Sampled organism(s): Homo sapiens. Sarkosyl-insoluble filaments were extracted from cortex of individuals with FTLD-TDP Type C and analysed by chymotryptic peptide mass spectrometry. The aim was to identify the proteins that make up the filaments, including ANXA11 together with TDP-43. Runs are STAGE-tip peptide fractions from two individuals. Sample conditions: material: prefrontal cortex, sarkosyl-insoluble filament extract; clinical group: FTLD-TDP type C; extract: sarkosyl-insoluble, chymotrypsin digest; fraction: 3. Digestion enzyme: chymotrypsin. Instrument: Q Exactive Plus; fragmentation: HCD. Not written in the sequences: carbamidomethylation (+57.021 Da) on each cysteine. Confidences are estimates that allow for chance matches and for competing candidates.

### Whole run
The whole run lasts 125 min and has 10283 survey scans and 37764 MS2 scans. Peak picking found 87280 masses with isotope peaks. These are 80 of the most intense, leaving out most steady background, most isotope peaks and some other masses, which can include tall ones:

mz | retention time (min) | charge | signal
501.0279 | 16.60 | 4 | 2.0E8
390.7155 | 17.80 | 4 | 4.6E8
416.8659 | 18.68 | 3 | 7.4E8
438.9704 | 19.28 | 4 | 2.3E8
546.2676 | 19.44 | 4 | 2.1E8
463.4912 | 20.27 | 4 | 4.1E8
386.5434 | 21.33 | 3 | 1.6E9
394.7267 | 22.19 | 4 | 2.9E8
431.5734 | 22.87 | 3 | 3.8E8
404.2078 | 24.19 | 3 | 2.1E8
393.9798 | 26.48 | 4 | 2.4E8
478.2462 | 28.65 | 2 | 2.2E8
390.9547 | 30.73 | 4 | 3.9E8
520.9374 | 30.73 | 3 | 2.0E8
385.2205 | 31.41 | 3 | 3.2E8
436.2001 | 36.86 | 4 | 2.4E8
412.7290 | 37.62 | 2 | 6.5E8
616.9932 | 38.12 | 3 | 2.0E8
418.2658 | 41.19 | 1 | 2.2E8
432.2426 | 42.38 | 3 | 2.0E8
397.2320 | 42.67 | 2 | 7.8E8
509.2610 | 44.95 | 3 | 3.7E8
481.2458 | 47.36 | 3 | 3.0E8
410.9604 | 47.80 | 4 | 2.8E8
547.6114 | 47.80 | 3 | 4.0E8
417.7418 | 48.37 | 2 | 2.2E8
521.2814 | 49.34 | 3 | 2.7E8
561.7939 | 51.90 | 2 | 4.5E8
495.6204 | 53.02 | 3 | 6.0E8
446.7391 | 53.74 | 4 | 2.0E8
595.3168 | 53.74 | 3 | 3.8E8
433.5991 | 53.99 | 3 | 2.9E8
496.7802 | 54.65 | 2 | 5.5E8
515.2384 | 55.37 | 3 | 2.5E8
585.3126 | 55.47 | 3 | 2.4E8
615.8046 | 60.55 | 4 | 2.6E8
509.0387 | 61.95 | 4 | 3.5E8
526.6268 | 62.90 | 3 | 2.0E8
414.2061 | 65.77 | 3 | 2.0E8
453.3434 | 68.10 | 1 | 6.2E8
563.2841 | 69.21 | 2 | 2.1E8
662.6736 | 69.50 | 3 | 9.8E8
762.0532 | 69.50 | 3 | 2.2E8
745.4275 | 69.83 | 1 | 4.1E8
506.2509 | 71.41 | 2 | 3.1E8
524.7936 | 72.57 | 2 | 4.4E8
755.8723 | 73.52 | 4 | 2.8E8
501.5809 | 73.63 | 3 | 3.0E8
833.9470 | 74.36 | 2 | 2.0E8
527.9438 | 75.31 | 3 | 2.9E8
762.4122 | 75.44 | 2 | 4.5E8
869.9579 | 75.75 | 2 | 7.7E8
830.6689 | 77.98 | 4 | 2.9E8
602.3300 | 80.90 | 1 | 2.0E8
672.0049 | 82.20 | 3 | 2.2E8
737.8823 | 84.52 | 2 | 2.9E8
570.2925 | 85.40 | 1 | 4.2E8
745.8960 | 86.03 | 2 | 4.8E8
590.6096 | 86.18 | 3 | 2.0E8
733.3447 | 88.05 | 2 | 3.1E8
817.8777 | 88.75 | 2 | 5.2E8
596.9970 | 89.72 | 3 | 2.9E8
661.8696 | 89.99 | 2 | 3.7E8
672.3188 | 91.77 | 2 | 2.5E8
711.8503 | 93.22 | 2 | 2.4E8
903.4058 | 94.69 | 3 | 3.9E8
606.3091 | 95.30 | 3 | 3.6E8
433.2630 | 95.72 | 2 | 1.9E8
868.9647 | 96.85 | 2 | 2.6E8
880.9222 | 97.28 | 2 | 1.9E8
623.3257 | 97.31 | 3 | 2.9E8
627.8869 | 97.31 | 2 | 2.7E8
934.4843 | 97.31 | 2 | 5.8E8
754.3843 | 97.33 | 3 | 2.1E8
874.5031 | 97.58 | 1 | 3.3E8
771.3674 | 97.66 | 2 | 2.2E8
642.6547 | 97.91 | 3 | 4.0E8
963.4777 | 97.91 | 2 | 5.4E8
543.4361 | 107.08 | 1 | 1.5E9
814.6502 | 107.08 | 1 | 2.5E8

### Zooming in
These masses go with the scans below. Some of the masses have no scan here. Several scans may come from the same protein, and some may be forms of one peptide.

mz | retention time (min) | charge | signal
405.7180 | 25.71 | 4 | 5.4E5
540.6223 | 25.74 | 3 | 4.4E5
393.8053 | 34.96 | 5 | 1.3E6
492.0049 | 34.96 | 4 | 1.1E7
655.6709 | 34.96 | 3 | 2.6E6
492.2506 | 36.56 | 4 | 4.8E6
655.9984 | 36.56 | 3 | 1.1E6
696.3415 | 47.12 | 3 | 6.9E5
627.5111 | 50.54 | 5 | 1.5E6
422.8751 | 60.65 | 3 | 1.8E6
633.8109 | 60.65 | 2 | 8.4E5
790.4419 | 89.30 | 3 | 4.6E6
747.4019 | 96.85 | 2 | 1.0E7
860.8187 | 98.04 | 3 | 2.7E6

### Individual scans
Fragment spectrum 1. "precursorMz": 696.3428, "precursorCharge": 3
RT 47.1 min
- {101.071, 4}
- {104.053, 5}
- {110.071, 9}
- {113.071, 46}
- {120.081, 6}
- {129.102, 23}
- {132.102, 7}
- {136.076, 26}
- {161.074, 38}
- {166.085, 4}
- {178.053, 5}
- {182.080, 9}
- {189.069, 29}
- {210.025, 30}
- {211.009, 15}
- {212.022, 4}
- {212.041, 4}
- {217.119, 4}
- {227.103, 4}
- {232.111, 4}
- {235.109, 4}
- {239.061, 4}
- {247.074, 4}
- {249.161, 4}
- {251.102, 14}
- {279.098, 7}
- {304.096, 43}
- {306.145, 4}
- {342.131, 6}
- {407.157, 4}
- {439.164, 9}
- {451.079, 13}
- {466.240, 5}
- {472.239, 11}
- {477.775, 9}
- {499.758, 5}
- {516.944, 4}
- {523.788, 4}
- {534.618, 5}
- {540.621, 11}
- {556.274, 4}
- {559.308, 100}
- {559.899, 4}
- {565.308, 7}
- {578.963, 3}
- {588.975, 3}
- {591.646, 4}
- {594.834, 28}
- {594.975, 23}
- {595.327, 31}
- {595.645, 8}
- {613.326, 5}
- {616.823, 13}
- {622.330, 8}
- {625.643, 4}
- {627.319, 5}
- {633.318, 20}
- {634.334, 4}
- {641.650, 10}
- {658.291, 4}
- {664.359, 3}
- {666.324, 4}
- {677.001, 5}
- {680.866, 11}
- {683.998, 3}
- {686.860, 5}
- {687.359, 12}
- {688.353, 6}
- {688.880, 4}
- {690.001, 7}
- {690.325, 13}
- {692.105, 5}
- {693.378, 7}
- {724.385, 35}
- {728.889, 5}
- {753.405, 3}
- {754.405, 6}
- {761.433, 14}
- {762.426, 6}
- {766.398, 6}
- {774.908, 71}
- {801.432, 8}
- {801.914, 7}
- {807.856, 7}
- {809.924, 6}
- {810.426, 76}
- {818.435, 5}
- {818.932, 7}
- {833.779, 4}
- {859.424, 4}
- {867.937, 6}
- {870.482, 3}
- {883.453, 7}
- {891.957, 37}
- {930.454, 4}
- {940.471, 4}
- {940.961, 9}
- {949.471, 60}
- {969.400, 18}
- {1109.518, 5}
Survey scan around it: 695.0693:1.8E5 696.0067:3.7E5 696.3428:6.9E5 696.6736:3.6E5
Ions assigned: {"immonium M": 104.053, "immonium Y": 136.076, "a2": 161.074, "y1": 182.080, "b2": 189.069, "int EP": 227.103, "int YA": 235.109, "int MD": 247.074, "int DY-CO": 251.102, "int DY": 279.098, "b3": 304.096, "y4": 466.240, "y9^2": 523.788, "y10^2": 559.308, "y5": 565.308, "y16^3": 594.975, "y11^2": 616.823, "y17^3": 633.318, "y18^3": 677.001, "y12^2": 680.866, "precursor-H2O^3": 690.001, "precursor-NH3^3": 690.325, "y13^2": 724.385, "y7": 761.433, "y14-NH3^2": 766.398, "y14^2": 774.908, "y15-NH3^2": 801.914, "y15^2": 810.426, "y16-NH3^2": 883.453, "y16^2": 891.957, "y17-H2O^2": 940.471, "y17-NH3^2": 940.961, "y17^2": 949.471, "b9": 969.400}
Proposed peptide: GMDYATSKDAREPVVGARY selected as M+1
Estimated confidence: 99%
Source protein: Chitinase domain-containing protein 1 (CHID1, Q9BWS9)

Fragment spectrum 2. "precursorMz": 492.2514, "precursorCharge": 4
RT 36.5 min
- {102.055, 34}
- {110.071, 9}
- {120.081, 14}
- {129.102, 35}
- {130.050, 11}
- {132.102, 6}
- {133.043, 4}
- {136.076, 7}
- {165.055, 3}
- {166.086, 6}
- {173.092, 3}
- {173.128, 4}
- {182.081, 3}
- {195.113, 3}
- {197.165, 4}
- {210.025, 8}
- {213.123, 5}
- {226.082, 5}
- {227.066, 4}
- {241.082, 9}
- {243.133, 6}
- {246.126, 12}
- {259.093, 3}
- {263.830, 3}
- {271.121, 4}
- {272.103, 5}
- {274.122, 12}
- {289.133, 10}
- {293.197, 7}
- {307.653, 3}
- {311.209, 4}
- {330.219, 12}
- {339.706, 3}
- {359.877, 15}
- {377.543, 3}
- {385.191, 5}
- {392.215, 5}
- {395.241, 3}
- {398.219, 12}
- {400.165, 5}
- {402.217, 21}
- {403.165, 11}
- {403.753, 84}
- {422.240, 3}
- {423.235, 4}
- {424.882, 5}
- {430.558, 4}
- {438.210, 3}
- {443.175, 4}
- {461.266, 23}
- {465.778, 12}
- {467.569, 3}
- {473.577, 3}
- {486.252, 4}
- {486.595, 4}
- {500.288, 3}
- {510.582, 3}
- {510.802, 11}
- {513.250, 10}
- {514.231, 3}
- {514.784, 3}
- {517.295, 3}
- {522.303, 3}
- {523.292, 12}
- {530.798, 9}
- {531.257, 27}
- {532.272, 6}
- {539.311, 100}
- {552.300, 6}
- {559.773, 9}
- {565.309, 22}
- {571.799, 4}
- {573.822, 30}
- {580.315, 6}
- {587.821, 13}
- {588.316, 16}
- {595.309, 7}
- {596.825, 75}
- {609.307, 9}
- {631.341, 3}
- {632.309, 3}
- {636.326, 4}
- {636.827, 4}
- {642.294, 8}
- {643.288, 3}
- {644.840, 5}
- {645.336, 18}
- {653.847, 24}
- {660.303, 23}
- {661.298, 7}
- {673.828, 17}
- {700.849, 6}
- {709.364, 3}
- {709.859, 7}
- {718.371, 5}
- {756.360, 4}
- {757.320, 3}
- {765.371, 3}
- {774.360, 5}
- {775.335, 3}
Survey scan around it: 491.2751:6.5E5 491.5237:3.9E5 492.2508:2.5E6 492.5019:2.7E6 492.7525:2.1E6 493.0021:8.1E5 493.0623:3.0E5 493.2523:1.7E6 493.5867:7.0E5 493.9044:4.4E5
Ions assigned: {"immonium E": 102.055, "immonium F": 120.081, "immonium C(cam)": 133.043, "y1": 166.086, "int EE-H2O": 241.082, "int LE": 243.133, "int CL-CO": 246.126, "int EE": 259.093, "b2-H2O": 271.121, "b2-NH3": 272.103, "int CL": 274.122, "b2": 289.133, "y5^2": 339.706, "y9^3": 359.877, "b3-NH3": 385.191, "y6-NH3^2": 395.241, "y10^3": 398.219, "b3": 402.217, "int CLE": 403.165, "y6^2": 403.753, "y3": 423.235, "y7^2": 461.266, "y8^2": 510.802, "b4-H2O": 513.250, "b4-NH3": 514.231, "y4": 522.303, "y9-NH3^2": 530.798, "b4": 531.257, "y9^2": 539.311, "y10-H2O^2": 587.821, "y10-NH3^2": 588.316, "y10^2": 596.825, "a5": 632.309, "b5-H2O": 642.294, "y11-H2O^2": 644.840, "y11-NH3^2": 645.336, "y11^2": 653.847, "b5": 660.303, "y12-H2O^2": 709.364, "y12-NH3^2": 709.859, "y12^2": 718.371, "b6-NH3": 757.320}
Proposed peptide: KCLEENN[Deamidated]GVDKRVTRF
Estimated confidence: 99%
Source protein: Excitatory amino acid transporter 1 (SLC1A3, P43003)

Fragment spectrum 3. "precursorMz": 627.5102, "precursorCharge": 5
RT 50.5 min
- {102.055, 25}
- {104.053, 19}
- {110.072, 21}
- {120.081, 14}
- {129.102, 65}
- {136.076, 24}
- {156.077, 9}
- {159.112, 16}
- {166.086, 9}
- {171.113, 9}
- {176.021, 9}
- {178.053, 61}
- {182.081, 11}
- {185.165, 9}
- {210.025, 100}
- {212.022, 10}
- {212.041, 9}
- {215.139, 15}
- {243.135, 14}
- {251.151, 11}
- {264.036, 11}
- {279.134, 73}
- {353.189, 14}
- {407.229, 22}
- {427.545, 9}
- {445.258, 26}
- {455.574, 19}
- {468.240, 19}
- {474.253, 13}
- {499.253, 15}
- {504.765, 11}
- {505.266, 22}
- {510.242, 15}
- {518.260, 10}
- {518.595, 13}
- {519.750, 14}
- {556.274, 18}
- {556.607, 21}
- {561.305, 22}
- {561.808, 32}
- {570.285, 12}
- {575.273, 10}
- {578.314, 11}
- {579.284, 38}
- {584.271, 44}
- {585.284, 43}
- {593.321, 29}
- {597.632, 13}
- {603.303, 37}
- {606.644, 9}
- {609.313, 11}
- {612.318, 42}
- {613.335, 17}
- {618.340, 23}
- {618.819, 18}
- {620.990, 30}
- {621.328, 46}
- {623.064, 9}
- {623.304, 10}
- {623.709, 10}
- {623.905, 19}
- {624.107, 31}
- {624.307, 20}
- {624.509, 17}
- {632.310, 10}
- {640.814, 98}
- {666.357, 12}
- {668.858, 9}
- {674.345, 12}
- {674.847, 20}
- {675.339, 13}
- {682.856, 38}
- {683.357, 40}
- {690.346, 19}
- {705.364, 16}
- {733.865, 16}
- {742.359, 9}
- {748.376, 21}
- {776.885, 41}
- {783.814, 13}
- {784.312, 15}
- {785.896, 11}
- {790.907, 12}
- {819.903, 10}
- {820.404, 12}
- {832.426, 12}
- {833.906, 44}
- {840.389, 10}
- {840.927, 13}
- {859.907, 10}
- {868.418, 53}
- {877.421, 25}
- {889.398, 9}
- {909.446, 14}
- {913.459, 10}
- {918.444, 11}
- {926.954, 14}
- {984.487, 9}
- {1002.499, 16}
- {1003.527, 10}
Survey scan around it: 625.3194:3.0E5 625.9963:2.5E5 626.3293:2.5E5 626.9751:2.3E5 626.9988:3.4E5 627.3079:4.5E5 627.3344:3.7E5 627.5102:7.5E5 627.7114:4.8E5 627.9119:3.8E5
Ions assigned: {"immonium E": 102.055, "immonium M": 104.053, "immonium H": 110.072, "immonium Y": 136.076, "y1": 182.081, "int EL-CO": 215.139, "int EL": 243.135, "y2": 279.134, "y3": 407.229, "y10^3": 427.545, "b11^3": 455.574, "b12^3": 499.253, "b4": 510.242, "b13^3": 518.260, "b13^3 isotope": 518.595, "y8^2": 519.750, "b14^3": 556.274, "b14^3 isotope": 556.607, "y9^2": 584.271, "b15^3": 585.284, "b10^2": 618.340, "precursor-H2O^5": 623.709, "precursor-NH3^5": 623.905, "precursor-NH3^5 isotope": 624.107, "precursor-NH3^5 2nd isotope": 624.307, "precursor-NH3^5 3rd isotope": 624.509, "y10^2": 640.814, "b11-NH3^2": 674.345, "b11-NH3^2 isotope": 674.847, "b11^2": 682.856, "b11^2 isotope": 683.357, "y11^2": 690.346, "y12^2": 733.865, "b12^2": 748.376, "b13^2": 776.885, "b14^2": 833.906, "b15-H2O^2": 868.418, "b15^2": 877.421, "y7": 909.446, "b16-NH3^2": 918.444, "b16^2": 926.954, "b25^3": 984.487}
Proposed peptide: SRHELKNRDVEMGNSVIEENEMKKPY selected as M+1
Estimated confidence: 99%
Source protein: Excitatory amino acid transporter 1 (SLC1A3, P43003)

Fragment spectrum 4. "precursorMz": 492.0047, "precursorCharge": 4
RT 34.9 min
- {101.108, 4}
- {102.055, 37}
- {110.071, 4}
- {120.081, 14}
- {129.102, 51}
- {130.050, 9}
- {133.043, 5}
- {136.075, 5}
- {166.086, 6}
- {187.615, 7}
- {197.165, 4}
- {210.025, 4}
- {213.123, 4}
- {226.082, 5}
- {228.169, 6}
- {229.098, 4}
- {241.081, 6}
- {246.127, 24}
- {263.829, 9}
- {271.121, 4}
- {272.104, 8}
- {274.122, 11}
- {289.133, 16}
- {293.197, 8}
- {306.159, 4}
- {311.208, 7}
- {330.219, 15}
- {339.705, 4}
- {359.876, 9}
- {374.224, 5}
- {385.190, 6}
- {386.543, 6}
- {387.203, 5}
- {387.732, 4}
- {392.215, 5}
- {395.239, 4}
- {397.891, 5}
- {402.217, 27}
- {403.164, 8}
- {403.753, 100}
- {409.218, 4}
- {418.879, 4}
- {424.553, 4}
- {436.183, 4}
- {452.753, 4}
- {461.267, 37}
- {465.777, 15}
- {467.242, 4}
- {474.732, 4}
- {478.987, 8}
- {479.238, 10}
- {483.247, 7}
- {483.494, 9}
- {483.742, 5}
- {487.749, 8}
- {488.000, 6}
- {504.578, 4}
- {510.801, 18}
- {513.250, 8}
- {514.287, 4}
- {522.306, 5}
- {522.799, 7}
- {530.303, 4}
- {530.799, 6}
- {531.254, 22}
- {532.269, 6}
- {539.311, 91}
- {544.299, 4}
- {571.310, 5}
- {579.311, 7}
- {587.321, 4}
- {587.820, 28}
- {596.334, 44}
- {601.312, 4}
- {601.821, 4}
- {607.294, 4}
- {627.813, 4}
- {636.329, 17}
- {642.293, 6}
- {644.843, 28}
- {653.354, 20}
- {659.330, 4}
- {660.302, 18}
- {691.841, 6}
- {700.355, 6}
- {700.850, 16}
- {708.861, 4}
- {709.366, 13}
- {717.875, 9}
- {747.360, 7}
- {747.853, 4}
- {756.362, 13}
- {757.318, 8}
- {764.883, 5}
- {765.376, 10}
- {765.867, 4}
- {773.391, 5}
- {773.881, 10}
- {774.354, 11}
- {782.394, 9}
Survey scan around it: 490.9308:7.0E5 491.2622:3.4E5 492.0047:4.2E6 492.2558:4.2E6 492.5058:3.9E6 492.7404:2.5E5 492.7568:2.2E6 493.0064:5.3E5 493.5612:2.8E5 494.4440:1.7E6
Ions assigned: {"a1": 101.108, "immonium E": 102.055, "immonium F": 120.081, "immonium C(cam)": 133.043, "y1": 166.086, "int CI-CO": 246.127, "b2-H2O": 271.121, "b2-NH3": 272.104, "int CI": 274.122, "b2": 289.133, "y5^2": 339.705, "y9^3": 359.876, "a3": 374.224, "b3-NH3": 385.190, "y6-NH3^2": 395.239, "y10^3": 397.891, "b3": 402.217, "int CIE": 403.164, "y6^2": 403.753, "y3": 409.218, "b7-NH3^2": 436.183, "y7-NH3^2": 452.753, "y7^2": 461.267, "precursor-NH3^4": 487.749, "precursor-NH3^4 isotope": 488.000, "y8^2": 510.801, "b4-H2O": 513.250, "y4": 522.306, "y9-H2O^2": 530.303, "y9-NH3^2": 530.799, "b4": 531.254, "y9^2": 539.311, "y10-NH3^2": 587.820, "y10^2": 596.334, "b5-H2O": 642.293, "y11-NH3^2": 644.843, "y11^2": 653.354, "b5": 660.302, "y12-NH3^2": 709.366, "y12^2": 717.875, "b6-NH3": 757.318, "y13-H2O^2": 773.391, "y13-NH3^2": 773.881, "y13^2": 782.394}
Proposed peptide: KCIEENNGVDKRISRF
Estimated confidence: 85%
Other possibilities: KCLEENNGVDKRVTRF (confidence 5%)
The evidence is split between these peptides.

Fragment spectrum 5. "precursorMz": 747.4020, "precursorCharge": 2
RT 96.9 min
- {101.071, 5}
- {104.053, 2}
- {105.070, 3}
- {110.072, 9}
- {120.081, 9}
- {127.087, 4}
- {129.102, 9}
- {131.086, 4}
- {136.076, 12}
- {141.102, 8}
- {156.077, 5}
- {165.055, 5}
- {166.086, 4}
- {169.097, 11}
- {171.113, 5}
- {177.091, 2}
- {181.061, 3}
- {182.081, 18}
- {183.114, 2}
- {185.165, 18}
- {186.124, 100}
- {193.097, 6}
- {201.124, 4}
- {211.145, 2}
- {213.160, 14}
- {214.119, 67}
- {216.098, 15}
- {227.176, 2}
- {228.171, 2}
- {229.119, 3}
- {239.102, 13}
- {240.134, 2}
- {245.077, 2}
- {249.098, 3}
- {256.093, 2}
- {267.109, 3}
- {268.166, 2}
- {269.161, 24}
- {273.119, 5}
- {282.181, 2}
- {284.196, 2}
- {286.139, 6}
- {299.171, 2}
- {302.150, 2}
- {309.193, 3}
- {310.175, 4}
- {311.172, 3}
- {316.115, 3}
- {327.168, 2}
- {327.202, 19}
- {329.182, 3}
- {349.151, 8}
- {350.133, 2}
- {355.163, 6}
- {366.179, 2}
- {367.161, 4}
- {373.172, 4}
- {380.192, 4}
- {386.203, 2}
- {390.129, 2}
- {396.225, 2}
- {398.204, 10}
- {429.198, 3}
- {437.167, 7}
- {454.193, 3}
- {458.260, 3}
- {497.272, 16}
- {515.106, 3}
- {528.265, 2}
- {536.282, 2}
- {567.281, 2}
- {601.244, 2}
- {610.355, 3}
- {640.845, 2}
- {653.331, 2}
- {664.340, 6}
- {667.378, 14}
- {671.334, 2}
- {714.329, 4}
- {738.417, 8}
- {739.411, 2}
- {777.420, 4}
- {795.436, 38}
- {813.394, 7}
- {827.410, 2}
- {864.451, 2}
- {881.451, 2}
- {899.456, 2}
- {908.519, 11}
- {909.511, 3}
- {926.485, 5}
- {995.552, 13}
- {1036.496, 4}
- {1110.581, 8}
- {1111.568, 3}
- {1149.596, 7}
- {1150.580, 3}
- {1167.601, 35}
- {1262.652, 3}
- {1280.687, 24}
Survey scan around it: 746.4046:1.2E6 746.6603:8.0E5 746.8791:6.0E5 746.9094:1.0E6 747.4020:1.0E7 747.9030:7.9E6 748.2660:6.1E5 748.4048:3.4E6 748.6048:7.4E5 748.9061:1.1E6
Ions assigned: {"immonium H": 110.072, "int LG": 171.113, "int SL-H2O": 183.114, "int VL-CO": 185.165, "a2": 186.124, "int SL": 201.124, "int VL": 213.160, "b2": 214.119, "int VE": 229.119, "int EH-H2O": 249.098, "int EH": 267.109, "y2": 269.161, "int LGD": 286.139, "int LGAG": 299.171, "b3-H2O": 309.193, "b3-NH3": 310.175, "b3": 327.202, "int SLGA": 329.182, "int VEH": 366.179, "int LGDS": 373.172, "y3-H2O": 380.192, "y3": 398.204, "y4": 497.272, "y5": 610.355, "y13^2": 640.845, "y6": 667.378, "y7": 738.417, "y8-H2O": 777.420, "y8": 795.436, "y9": 908.519, "y10": 995.552, "y11": 1110.581, "y12-H2O": 1149.596, "y12": 1167.601, "y13": 1280.687}
Proposed peptide: NVLGDSLGAGIVEHL
Estimated confidence: 99%
Source protein: Excitatory amino acid transporter 1 (SLC1A3, P43003)

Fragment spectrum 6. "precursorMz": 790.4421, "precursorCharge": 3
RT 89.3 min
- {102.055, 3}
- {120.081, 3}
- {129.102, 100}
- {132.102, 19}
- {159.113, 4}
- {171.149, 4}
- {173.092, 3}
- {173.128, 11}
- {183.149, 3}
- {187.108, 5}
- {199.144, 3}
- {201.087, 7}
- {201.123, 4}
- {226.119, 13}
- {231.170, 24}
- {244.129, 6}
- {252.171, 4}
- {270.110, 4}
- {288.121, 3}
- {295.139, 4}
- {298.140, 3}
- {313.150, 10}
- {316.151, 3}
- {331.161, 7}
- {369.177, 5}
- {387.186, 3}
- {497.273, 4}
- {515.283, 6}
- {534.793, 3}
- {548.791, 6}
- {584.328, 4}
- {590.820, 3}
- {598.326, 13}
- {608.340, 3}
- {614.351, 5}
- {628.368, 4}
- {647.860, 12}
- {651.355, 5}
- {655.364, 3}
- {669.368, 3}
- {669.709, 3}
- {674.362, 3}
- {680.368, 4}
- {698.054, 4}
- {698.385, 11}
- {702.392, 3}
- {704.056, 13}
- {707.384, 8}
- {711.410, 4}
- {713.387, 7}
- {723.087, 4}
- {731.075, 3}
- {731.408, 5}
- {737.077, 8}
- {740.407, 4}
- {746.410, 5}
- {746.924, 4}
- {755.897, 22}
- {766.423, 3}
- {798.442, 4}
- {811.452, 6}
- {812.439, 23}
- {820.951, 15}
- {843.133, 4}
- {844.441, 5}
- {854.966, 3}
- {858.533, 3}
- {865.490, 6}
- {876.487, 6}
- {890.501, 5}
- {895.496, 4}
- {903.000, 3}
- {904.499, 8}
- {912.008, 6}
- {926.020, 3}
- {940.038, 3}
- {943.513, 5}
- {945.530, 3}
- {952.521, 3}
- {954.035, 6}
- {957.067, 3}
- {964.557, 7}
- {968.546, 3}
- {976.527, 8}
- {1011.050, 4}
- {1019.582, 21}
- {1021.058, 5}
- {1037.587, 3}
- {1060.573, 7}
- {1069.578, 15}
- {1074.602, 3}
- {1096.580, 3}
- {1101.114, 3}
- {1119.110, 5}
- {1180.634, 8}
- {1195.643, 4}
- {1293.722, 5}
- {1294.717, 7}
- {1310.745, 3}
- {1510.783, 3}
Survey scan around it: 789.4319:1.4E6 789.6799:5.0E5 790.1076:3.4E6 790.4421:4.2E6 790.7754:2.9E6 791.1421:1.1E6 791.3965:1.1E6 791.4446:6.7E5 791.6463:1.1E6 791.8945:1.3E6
Ions assigned: {"immonium E": 102.055, "y1": 132.102, "y2": 231.170, "int AES-H2O": 270.110, "int AES": 288.121, "int VTD-H2O": 298.140, "b3-H2O": 313.150, "int VTD": 316.151, "b3": 331.161, "int AESV": 387.186, "b10^2": 548.791, "b11^2": 598.326, "b12^2": 647.860, "b13^2": 698.385, "b14^2": 755.897, "b15^2": 812.439, "y8": 858.533, "b16^2": 876.487, "b17-H2O^2": 903.000, "b17^2": 912.008, "b18^2": 976.527, "y19^2": 1019.582, "b20-H2O^2": 1060.573, "b20^2": 1069.578, "y10": 1074.602, "b10": 1096.580, "b21^2": 1119.110, "b11": 1195.643, "b12": 1294.717, "b14": 1510.783}
Proposed peptide: SDKPVQDRGLVVTDLKAESVVL selected as M+1
Estimated confidence: 99%
Source protein: Chitinase domain-containing protein 1 (CHID1, Q9BWS9)

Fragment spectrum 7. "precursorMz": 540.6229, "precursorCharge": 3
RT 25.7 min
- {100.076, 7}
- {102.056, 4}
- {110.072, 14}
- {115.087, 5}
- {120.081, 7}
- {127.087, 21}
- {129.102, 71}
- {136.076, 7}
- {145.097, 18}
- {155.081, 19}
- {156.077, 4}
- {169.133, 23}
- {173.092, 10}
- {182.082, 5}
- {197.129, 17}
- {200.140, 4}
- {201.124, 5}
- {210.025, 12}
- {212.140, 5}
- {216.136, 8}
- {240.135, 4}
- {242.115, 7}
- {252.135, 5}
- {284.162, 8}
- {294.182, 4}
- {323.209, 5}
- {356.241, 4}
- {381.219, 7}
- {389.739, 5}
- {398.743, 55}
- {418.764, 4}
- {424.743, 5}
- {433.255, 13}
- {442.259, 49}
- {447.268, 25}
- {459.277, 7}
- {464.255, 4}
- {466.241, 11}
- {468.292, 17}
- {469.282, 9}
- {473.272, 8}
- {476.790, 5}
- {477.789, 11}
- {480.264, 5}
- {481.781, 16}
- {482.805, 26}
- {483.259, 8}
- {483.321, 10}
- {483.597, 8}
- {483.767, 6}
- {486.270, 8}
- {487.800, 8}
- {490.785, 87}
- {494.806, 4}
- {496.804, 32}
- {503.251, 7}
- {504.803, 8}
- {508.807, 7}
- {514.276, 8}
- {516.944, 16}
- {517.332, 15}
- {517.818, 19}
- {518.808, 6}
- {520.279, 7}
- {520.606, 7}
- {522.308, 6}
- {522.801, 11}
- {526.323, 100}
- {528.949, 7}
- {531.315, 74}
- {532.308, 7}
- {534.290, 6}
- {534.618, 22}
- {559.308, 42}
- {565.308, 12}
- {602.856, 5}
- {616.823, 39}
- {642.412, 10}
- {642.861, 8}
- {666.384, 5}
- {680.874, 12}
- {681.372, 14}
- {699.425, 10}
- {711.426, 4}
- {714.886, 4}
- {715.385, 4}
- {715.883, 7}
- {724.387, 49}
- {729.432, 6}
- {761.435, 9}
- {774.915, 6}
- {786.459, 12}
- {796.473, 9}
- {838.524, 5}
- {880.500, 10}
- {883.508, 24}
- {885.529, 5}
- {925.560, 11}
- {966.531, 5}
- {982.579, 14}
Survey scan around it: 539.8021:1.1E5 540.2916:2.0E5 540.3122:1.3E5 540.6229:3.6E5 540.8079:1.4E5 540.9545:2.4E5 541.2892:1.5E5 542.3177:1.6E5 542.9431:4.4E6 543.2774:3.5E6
Ions assigned: {"immonium E": 102.056, "immonium Y": 136.076, "a2": 145.097, "b2-H2O": 155.081, "b2": 173.092, "y1": 182.082, "b3-H2O": 242.115, "y7^2": 381.219, "y4": 466.241, "y13^3": 483.259, "y13^3 isotope": 483.597, "b5": 503.251, "y14^3": 516.944, "precursor-H2O^3": 534.618, "y10^2": 559.308, "y5": 565.308, "y11^2": 616.823, "y12^2": 680.874, "y12^2 isotope": 681.372, "y13-H2O^2": 715.385, "y13-NH3^2": 715.883, "y13^2": 724.387, "y7": 761.435, "y14^2": 774.915}
Proposed peptide: ATSKDAREPVVGARY
Estimated confidence: 99%
Source protein: Chitinase domain-containing protein 1 (CHID1, Q9BWS9)

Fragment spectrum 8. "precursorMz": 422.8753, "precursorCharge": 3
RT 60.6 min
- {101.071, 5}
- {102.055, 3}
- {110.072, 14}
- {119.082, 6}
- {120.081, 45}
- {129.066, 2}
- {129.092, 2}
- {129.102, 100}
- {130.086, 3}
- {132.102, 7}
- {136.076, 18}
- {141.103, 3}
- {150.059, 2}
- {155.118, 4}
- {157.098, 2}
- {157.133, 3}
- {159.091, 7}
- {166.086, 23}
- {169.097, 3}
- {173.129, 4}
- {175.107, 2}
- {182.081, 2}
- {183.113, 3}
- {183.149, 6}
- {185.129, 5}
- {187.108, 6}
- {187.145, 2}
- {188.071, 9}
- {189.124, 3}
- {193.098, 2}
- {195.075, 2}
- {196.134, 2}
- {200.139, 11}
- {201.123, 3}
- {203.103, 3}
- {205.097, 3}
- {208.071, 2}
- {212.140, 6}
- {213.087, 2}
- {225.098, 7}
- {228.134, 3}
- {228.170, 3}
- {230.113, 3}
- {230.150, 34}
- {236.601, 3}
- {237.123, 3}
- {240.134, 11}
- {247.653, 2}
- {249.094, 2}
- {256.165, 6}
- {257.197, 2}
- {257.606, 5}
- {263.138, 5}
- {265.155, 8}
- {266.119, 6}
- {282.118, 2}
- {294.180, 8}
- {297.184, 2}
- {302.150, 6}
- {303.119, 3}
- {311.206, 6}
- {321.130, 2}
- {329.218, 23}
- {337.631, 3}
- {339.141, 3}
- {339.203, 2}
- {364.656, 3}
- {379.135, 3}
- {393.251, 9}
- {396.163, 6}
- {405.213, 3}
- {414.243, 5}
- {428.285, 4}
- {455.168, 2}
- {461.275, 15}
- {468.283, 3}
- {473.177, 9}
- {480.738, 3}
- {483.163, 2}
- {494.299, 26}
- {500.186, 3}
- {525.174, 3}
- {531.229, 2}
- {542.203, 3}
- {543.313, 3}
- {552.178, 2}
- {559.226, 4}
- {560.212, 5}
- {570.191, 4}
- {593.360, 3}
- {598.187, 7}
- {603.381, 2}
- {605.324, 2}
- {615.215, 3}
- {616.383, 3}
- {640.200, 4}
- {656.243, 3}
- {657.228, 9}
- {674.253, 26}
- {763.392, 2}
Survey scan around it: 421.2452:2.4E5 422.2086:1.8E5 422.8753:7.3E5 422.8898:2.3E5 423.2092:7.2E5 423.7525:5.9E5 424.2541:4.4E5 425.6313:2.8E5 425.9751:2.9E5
Ions assigned: {"immonium H": 110.072, "immonium F": 120.081, "immonium Y": 136.076, "y1": 166.086, "y4^2": 247.653, "y2": 265.155, "int SHG": 282.118, "y5^2": 297.184, "int VTK-H2O": 311.206, "b3-H2O": 321.130, "int VTK": 329.218, "b6^2": 337.631, "b3": 339.141, "b4-NH3": 379.135, "y3": 393.251, "b4": 396.163, "int VTKV": 428.285, "int HGYD": 473.177, "y4": 494.299, "a5": 531.229, "b5-NH3": 542.203, "b5": 559.226, "y5": 593.360, "b6-H2O": 656.243, "b6-NH3": 657.228, "b6": 674.253}
Proposed peptide: NSHGYDVTKVF
Estimated confidence: 99%
Source protein: Chitinase domain-containing protein 1 (CHID1, Q9BWS9)

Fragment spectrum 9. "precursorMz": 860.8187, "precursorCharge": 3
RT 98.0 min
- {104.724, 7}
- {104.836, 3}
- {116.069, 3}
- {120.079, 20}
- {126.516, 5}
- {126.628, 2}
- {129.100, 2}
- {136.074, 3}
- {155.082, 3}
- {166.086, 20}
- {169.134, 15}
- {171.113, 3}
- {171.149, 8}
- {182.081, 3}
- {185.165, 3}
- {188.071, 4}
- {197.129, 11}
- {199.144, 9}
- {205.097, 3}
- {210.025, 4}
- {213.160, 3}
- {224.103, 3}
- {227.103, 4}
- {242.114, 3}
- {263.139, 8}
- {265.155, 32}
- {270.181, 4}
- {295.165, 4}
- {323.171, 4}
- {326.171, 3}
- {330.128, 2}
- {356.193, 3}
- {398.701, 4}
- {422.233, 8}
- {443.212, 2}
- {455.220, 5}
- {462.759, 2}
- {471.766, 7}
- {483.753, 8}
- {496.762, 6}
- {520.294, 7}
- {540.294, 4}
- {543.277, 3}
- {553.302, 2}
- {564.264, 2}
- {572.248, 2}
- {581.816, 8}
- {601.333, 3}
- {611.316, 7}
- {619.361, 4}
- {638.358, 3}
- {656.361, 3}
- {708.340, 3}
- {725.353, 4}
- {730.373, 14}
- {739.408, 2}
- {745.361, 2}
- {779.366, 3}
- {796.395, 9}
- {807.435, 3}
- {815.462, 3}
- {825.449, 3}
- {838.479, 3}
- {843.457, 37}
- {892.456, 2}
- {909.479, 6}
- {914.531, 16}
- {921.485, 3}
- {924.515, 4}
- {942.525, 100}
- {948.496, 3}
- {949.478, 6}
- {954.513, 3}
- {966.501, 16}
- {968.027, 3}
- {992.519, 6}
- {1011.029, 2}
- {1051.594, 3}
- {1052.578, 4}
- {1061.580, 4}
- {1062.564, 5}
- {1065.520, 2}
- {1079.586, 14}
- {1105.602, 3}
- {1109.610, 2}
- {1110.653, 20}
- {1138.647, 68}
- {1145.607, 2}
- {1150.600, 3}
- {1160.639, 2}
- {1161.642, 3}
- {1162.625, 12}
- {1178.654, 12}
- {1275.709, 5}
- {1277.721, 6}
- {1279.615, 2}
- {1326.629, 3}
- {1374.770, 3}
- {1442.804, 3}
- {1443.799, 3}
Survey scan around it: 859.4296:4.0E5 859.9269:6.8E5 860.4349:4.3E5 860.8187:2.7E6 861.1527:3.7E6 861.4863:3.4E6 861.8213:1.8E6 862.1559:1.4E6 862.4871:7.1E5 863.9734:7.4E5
Ions assigned: {"immonium F": 120.079, "int PG": 155.082, "y1": 166.086, "int VP-CO": 169.134, "int LG": 171.113, "int VV-CO": 171.149, "int LV-CO": 185.165, "int VP": 197.129, "int VV": 199.144, "int LV": 213.160, "int PGS-H2O": 224.103, "int PGS": 242.114, "y2": 265.155, "int GLV": 270.181, "int NALG": 356.193, "b7^2": 422.233, "b8-H2O^2": 462.759, "b8^2": 471.766, "b9^2": 520.294, "b5": 601.333, "b6": 730.373, "y8-NH3": 815.462, "b16^2": 825.449, "b7": 843.457, "y9-NH3": 914.531, "b8-H2O": 924.515, "b8": 942.525, "b21^2": 1052.578, "a10": 1110.653, "b10": 1138.647, "y15": 1442.804, "y15 isotope": 1443.799}
Proposed peptide: TRITEELVPVPGSVNGVNALGLVVF
Estimated confidence: 90%
Source protein: Excitatory amino acid transporter 1 (SLC1A3, P43003)

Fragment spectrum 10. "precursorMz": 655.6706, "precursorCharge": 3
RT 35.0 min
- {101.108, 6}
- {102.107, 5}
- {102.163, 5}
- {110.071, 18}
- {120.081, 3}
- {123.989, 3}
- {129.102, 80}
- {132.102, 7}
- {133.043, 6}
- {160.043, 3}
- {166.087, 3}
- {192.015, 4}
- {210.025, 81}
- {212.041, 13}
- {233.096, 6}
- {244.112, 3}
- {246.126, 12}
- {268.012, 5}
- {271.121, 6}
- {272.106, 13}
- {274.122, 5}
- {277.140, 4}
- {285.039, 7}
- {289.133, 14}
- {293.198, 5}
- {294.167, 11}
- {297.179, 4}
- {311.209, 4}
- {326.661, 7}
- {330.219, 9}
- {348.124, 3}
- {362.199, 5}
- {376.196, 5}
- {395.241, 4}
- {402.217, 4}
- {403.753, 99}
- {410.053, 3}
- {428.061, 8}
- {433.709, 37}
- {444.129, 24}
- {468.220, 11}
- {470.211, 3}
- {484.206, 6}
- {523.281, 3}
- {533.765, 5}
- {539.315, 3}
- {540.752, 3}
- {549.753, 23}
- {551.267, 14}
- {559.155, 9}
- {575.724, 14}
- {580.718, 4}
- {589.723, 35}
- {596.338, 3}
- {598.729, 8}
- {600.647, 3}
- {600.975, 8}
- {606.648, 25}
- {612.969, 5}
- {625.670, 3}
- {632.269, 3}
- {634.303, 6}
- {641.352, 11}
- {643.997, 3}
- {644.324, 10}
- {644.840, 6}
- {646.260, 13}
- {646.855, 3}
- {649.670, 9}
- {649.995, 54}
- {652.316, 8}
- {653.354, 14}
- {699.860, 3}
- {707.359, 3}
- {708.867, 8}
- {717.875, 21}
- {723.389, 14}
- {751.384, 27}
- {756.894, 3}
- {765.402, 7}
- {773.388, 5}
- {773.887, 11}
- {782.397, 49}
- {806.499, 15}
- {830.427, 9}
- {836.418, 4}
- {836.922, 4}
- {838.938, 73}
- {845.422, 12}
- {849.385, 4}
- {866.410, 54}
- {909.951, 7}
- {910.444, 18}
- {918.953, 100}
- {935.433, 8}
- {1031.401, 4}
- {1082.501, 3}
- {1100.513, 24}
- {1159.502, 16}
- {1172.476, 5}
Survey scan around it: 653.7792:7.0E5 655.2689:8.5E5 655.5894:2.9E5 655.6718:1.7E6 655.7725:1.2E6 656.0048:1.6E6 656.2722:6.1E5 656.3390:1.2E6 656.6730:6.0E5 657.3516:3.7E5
Same neutral mass as scan 4, at another charge and at about the same time. The peaks in common include scan 4's b3, y1, y6^2, y9^2, y10^2, y11^2, y12^2 and y13^2.
Ions assigned: {"a1": 101.108, "immonium F": 120.081, "immonium C(cam)": 133.043, "y1": 166.087, "int CI-CO": 246.126, "b2-H2O": 271.121, "b2-NH3": 272.106, "int CI": 274.122, "b2": 289.133, "y6-NH3^2": 395.241, "b3": 402.217, "y6^2": 403.753, "y9^2": 539.315, "y10^2": 596.338, "y15^3": 612.969, "y11-NH3^2": 644.840, "precursor-H2O^3": 649.670, "precursor-NH3^3": 649.995, "y11^2": 653.354, "y12-H2O^2": 708.867, "y12^2": 717.875, "y13-H2O^2": 773.388, "y13-NH3^2": 773.887, "y13^2": 782.397, "y6": 806.499, "y14-NH3^2": 830.427, "y14^2": 838.938, "y15-H2O^2": 909.951, "y15-NH3^2": 910.444, "y15^2": 918.953, "b10": 1159.502}
Proposed peptide: KCIEENNGVDKRISRF
Estimated confidence: 65%
Other possibilities: KCLEENNGVDKRVTRF (confidence 25%)
The evidence is split between these peptides.

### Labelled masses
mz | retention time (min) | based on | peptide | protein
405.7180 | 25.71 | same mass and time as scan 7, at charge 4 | ATSKDAREPVVGARY | CHID1
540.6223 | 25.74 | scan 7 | ATSKDAREPVVGARY | CHID1
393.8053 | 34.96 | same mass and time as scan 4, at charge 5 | KCIEENNGVDKRISRF | -
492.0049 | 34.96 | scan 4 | KCIEENNGVDKRISRF | -
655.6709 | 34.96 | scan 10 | KCIEENNGVDKRISRF (uncertain) | -
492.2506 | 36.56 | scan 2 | KCLEENN[Deamidated]GVDKRVTRF | SLC1A3
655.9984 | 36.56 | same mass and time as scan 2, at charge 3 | KCLEENN[Deamidated]GVDKRVTRF | SLC1A3
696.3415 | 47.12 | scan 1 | GMDYATSKDAREPVVGARY selected as M+1 | CHID1
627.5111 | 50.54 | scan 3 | SRHELKNRDVEMGNSVIEENEMKKPY selected as M+1 | SLC1A3
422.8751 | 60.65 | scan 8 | NSHGYDVTKVF | CHID1
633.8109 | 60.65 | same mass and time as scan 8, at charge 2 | NSHGYDVTKVF | CHID1
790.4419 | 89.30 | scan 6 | SDKPVQDRGLVVTDLKAESVVL selected as M+1 | CHID1
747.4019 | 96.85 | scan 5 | NVLGDSLGAGIVEHL | SLC1A3
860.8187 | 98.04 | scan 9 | TRITEELVPVPGSVNGVNALGLVVF | SLC1A3

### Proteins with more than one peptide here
- Scans 1, 6, 7 and 8: 4 peptides of Chitinase domain-containing protein 1 (CHID1, Q9BWS9). These scans cover residues 41-62, 89-99 and 303-321 of its 393 residues.
- Scans 2, 3, 5 and 9: 4 peptides of Excitatory amino acid transporter 1 (SLC1A3, P43003). These scans cover residues 225-249, 374-389 and 483-523 of its 542 residues.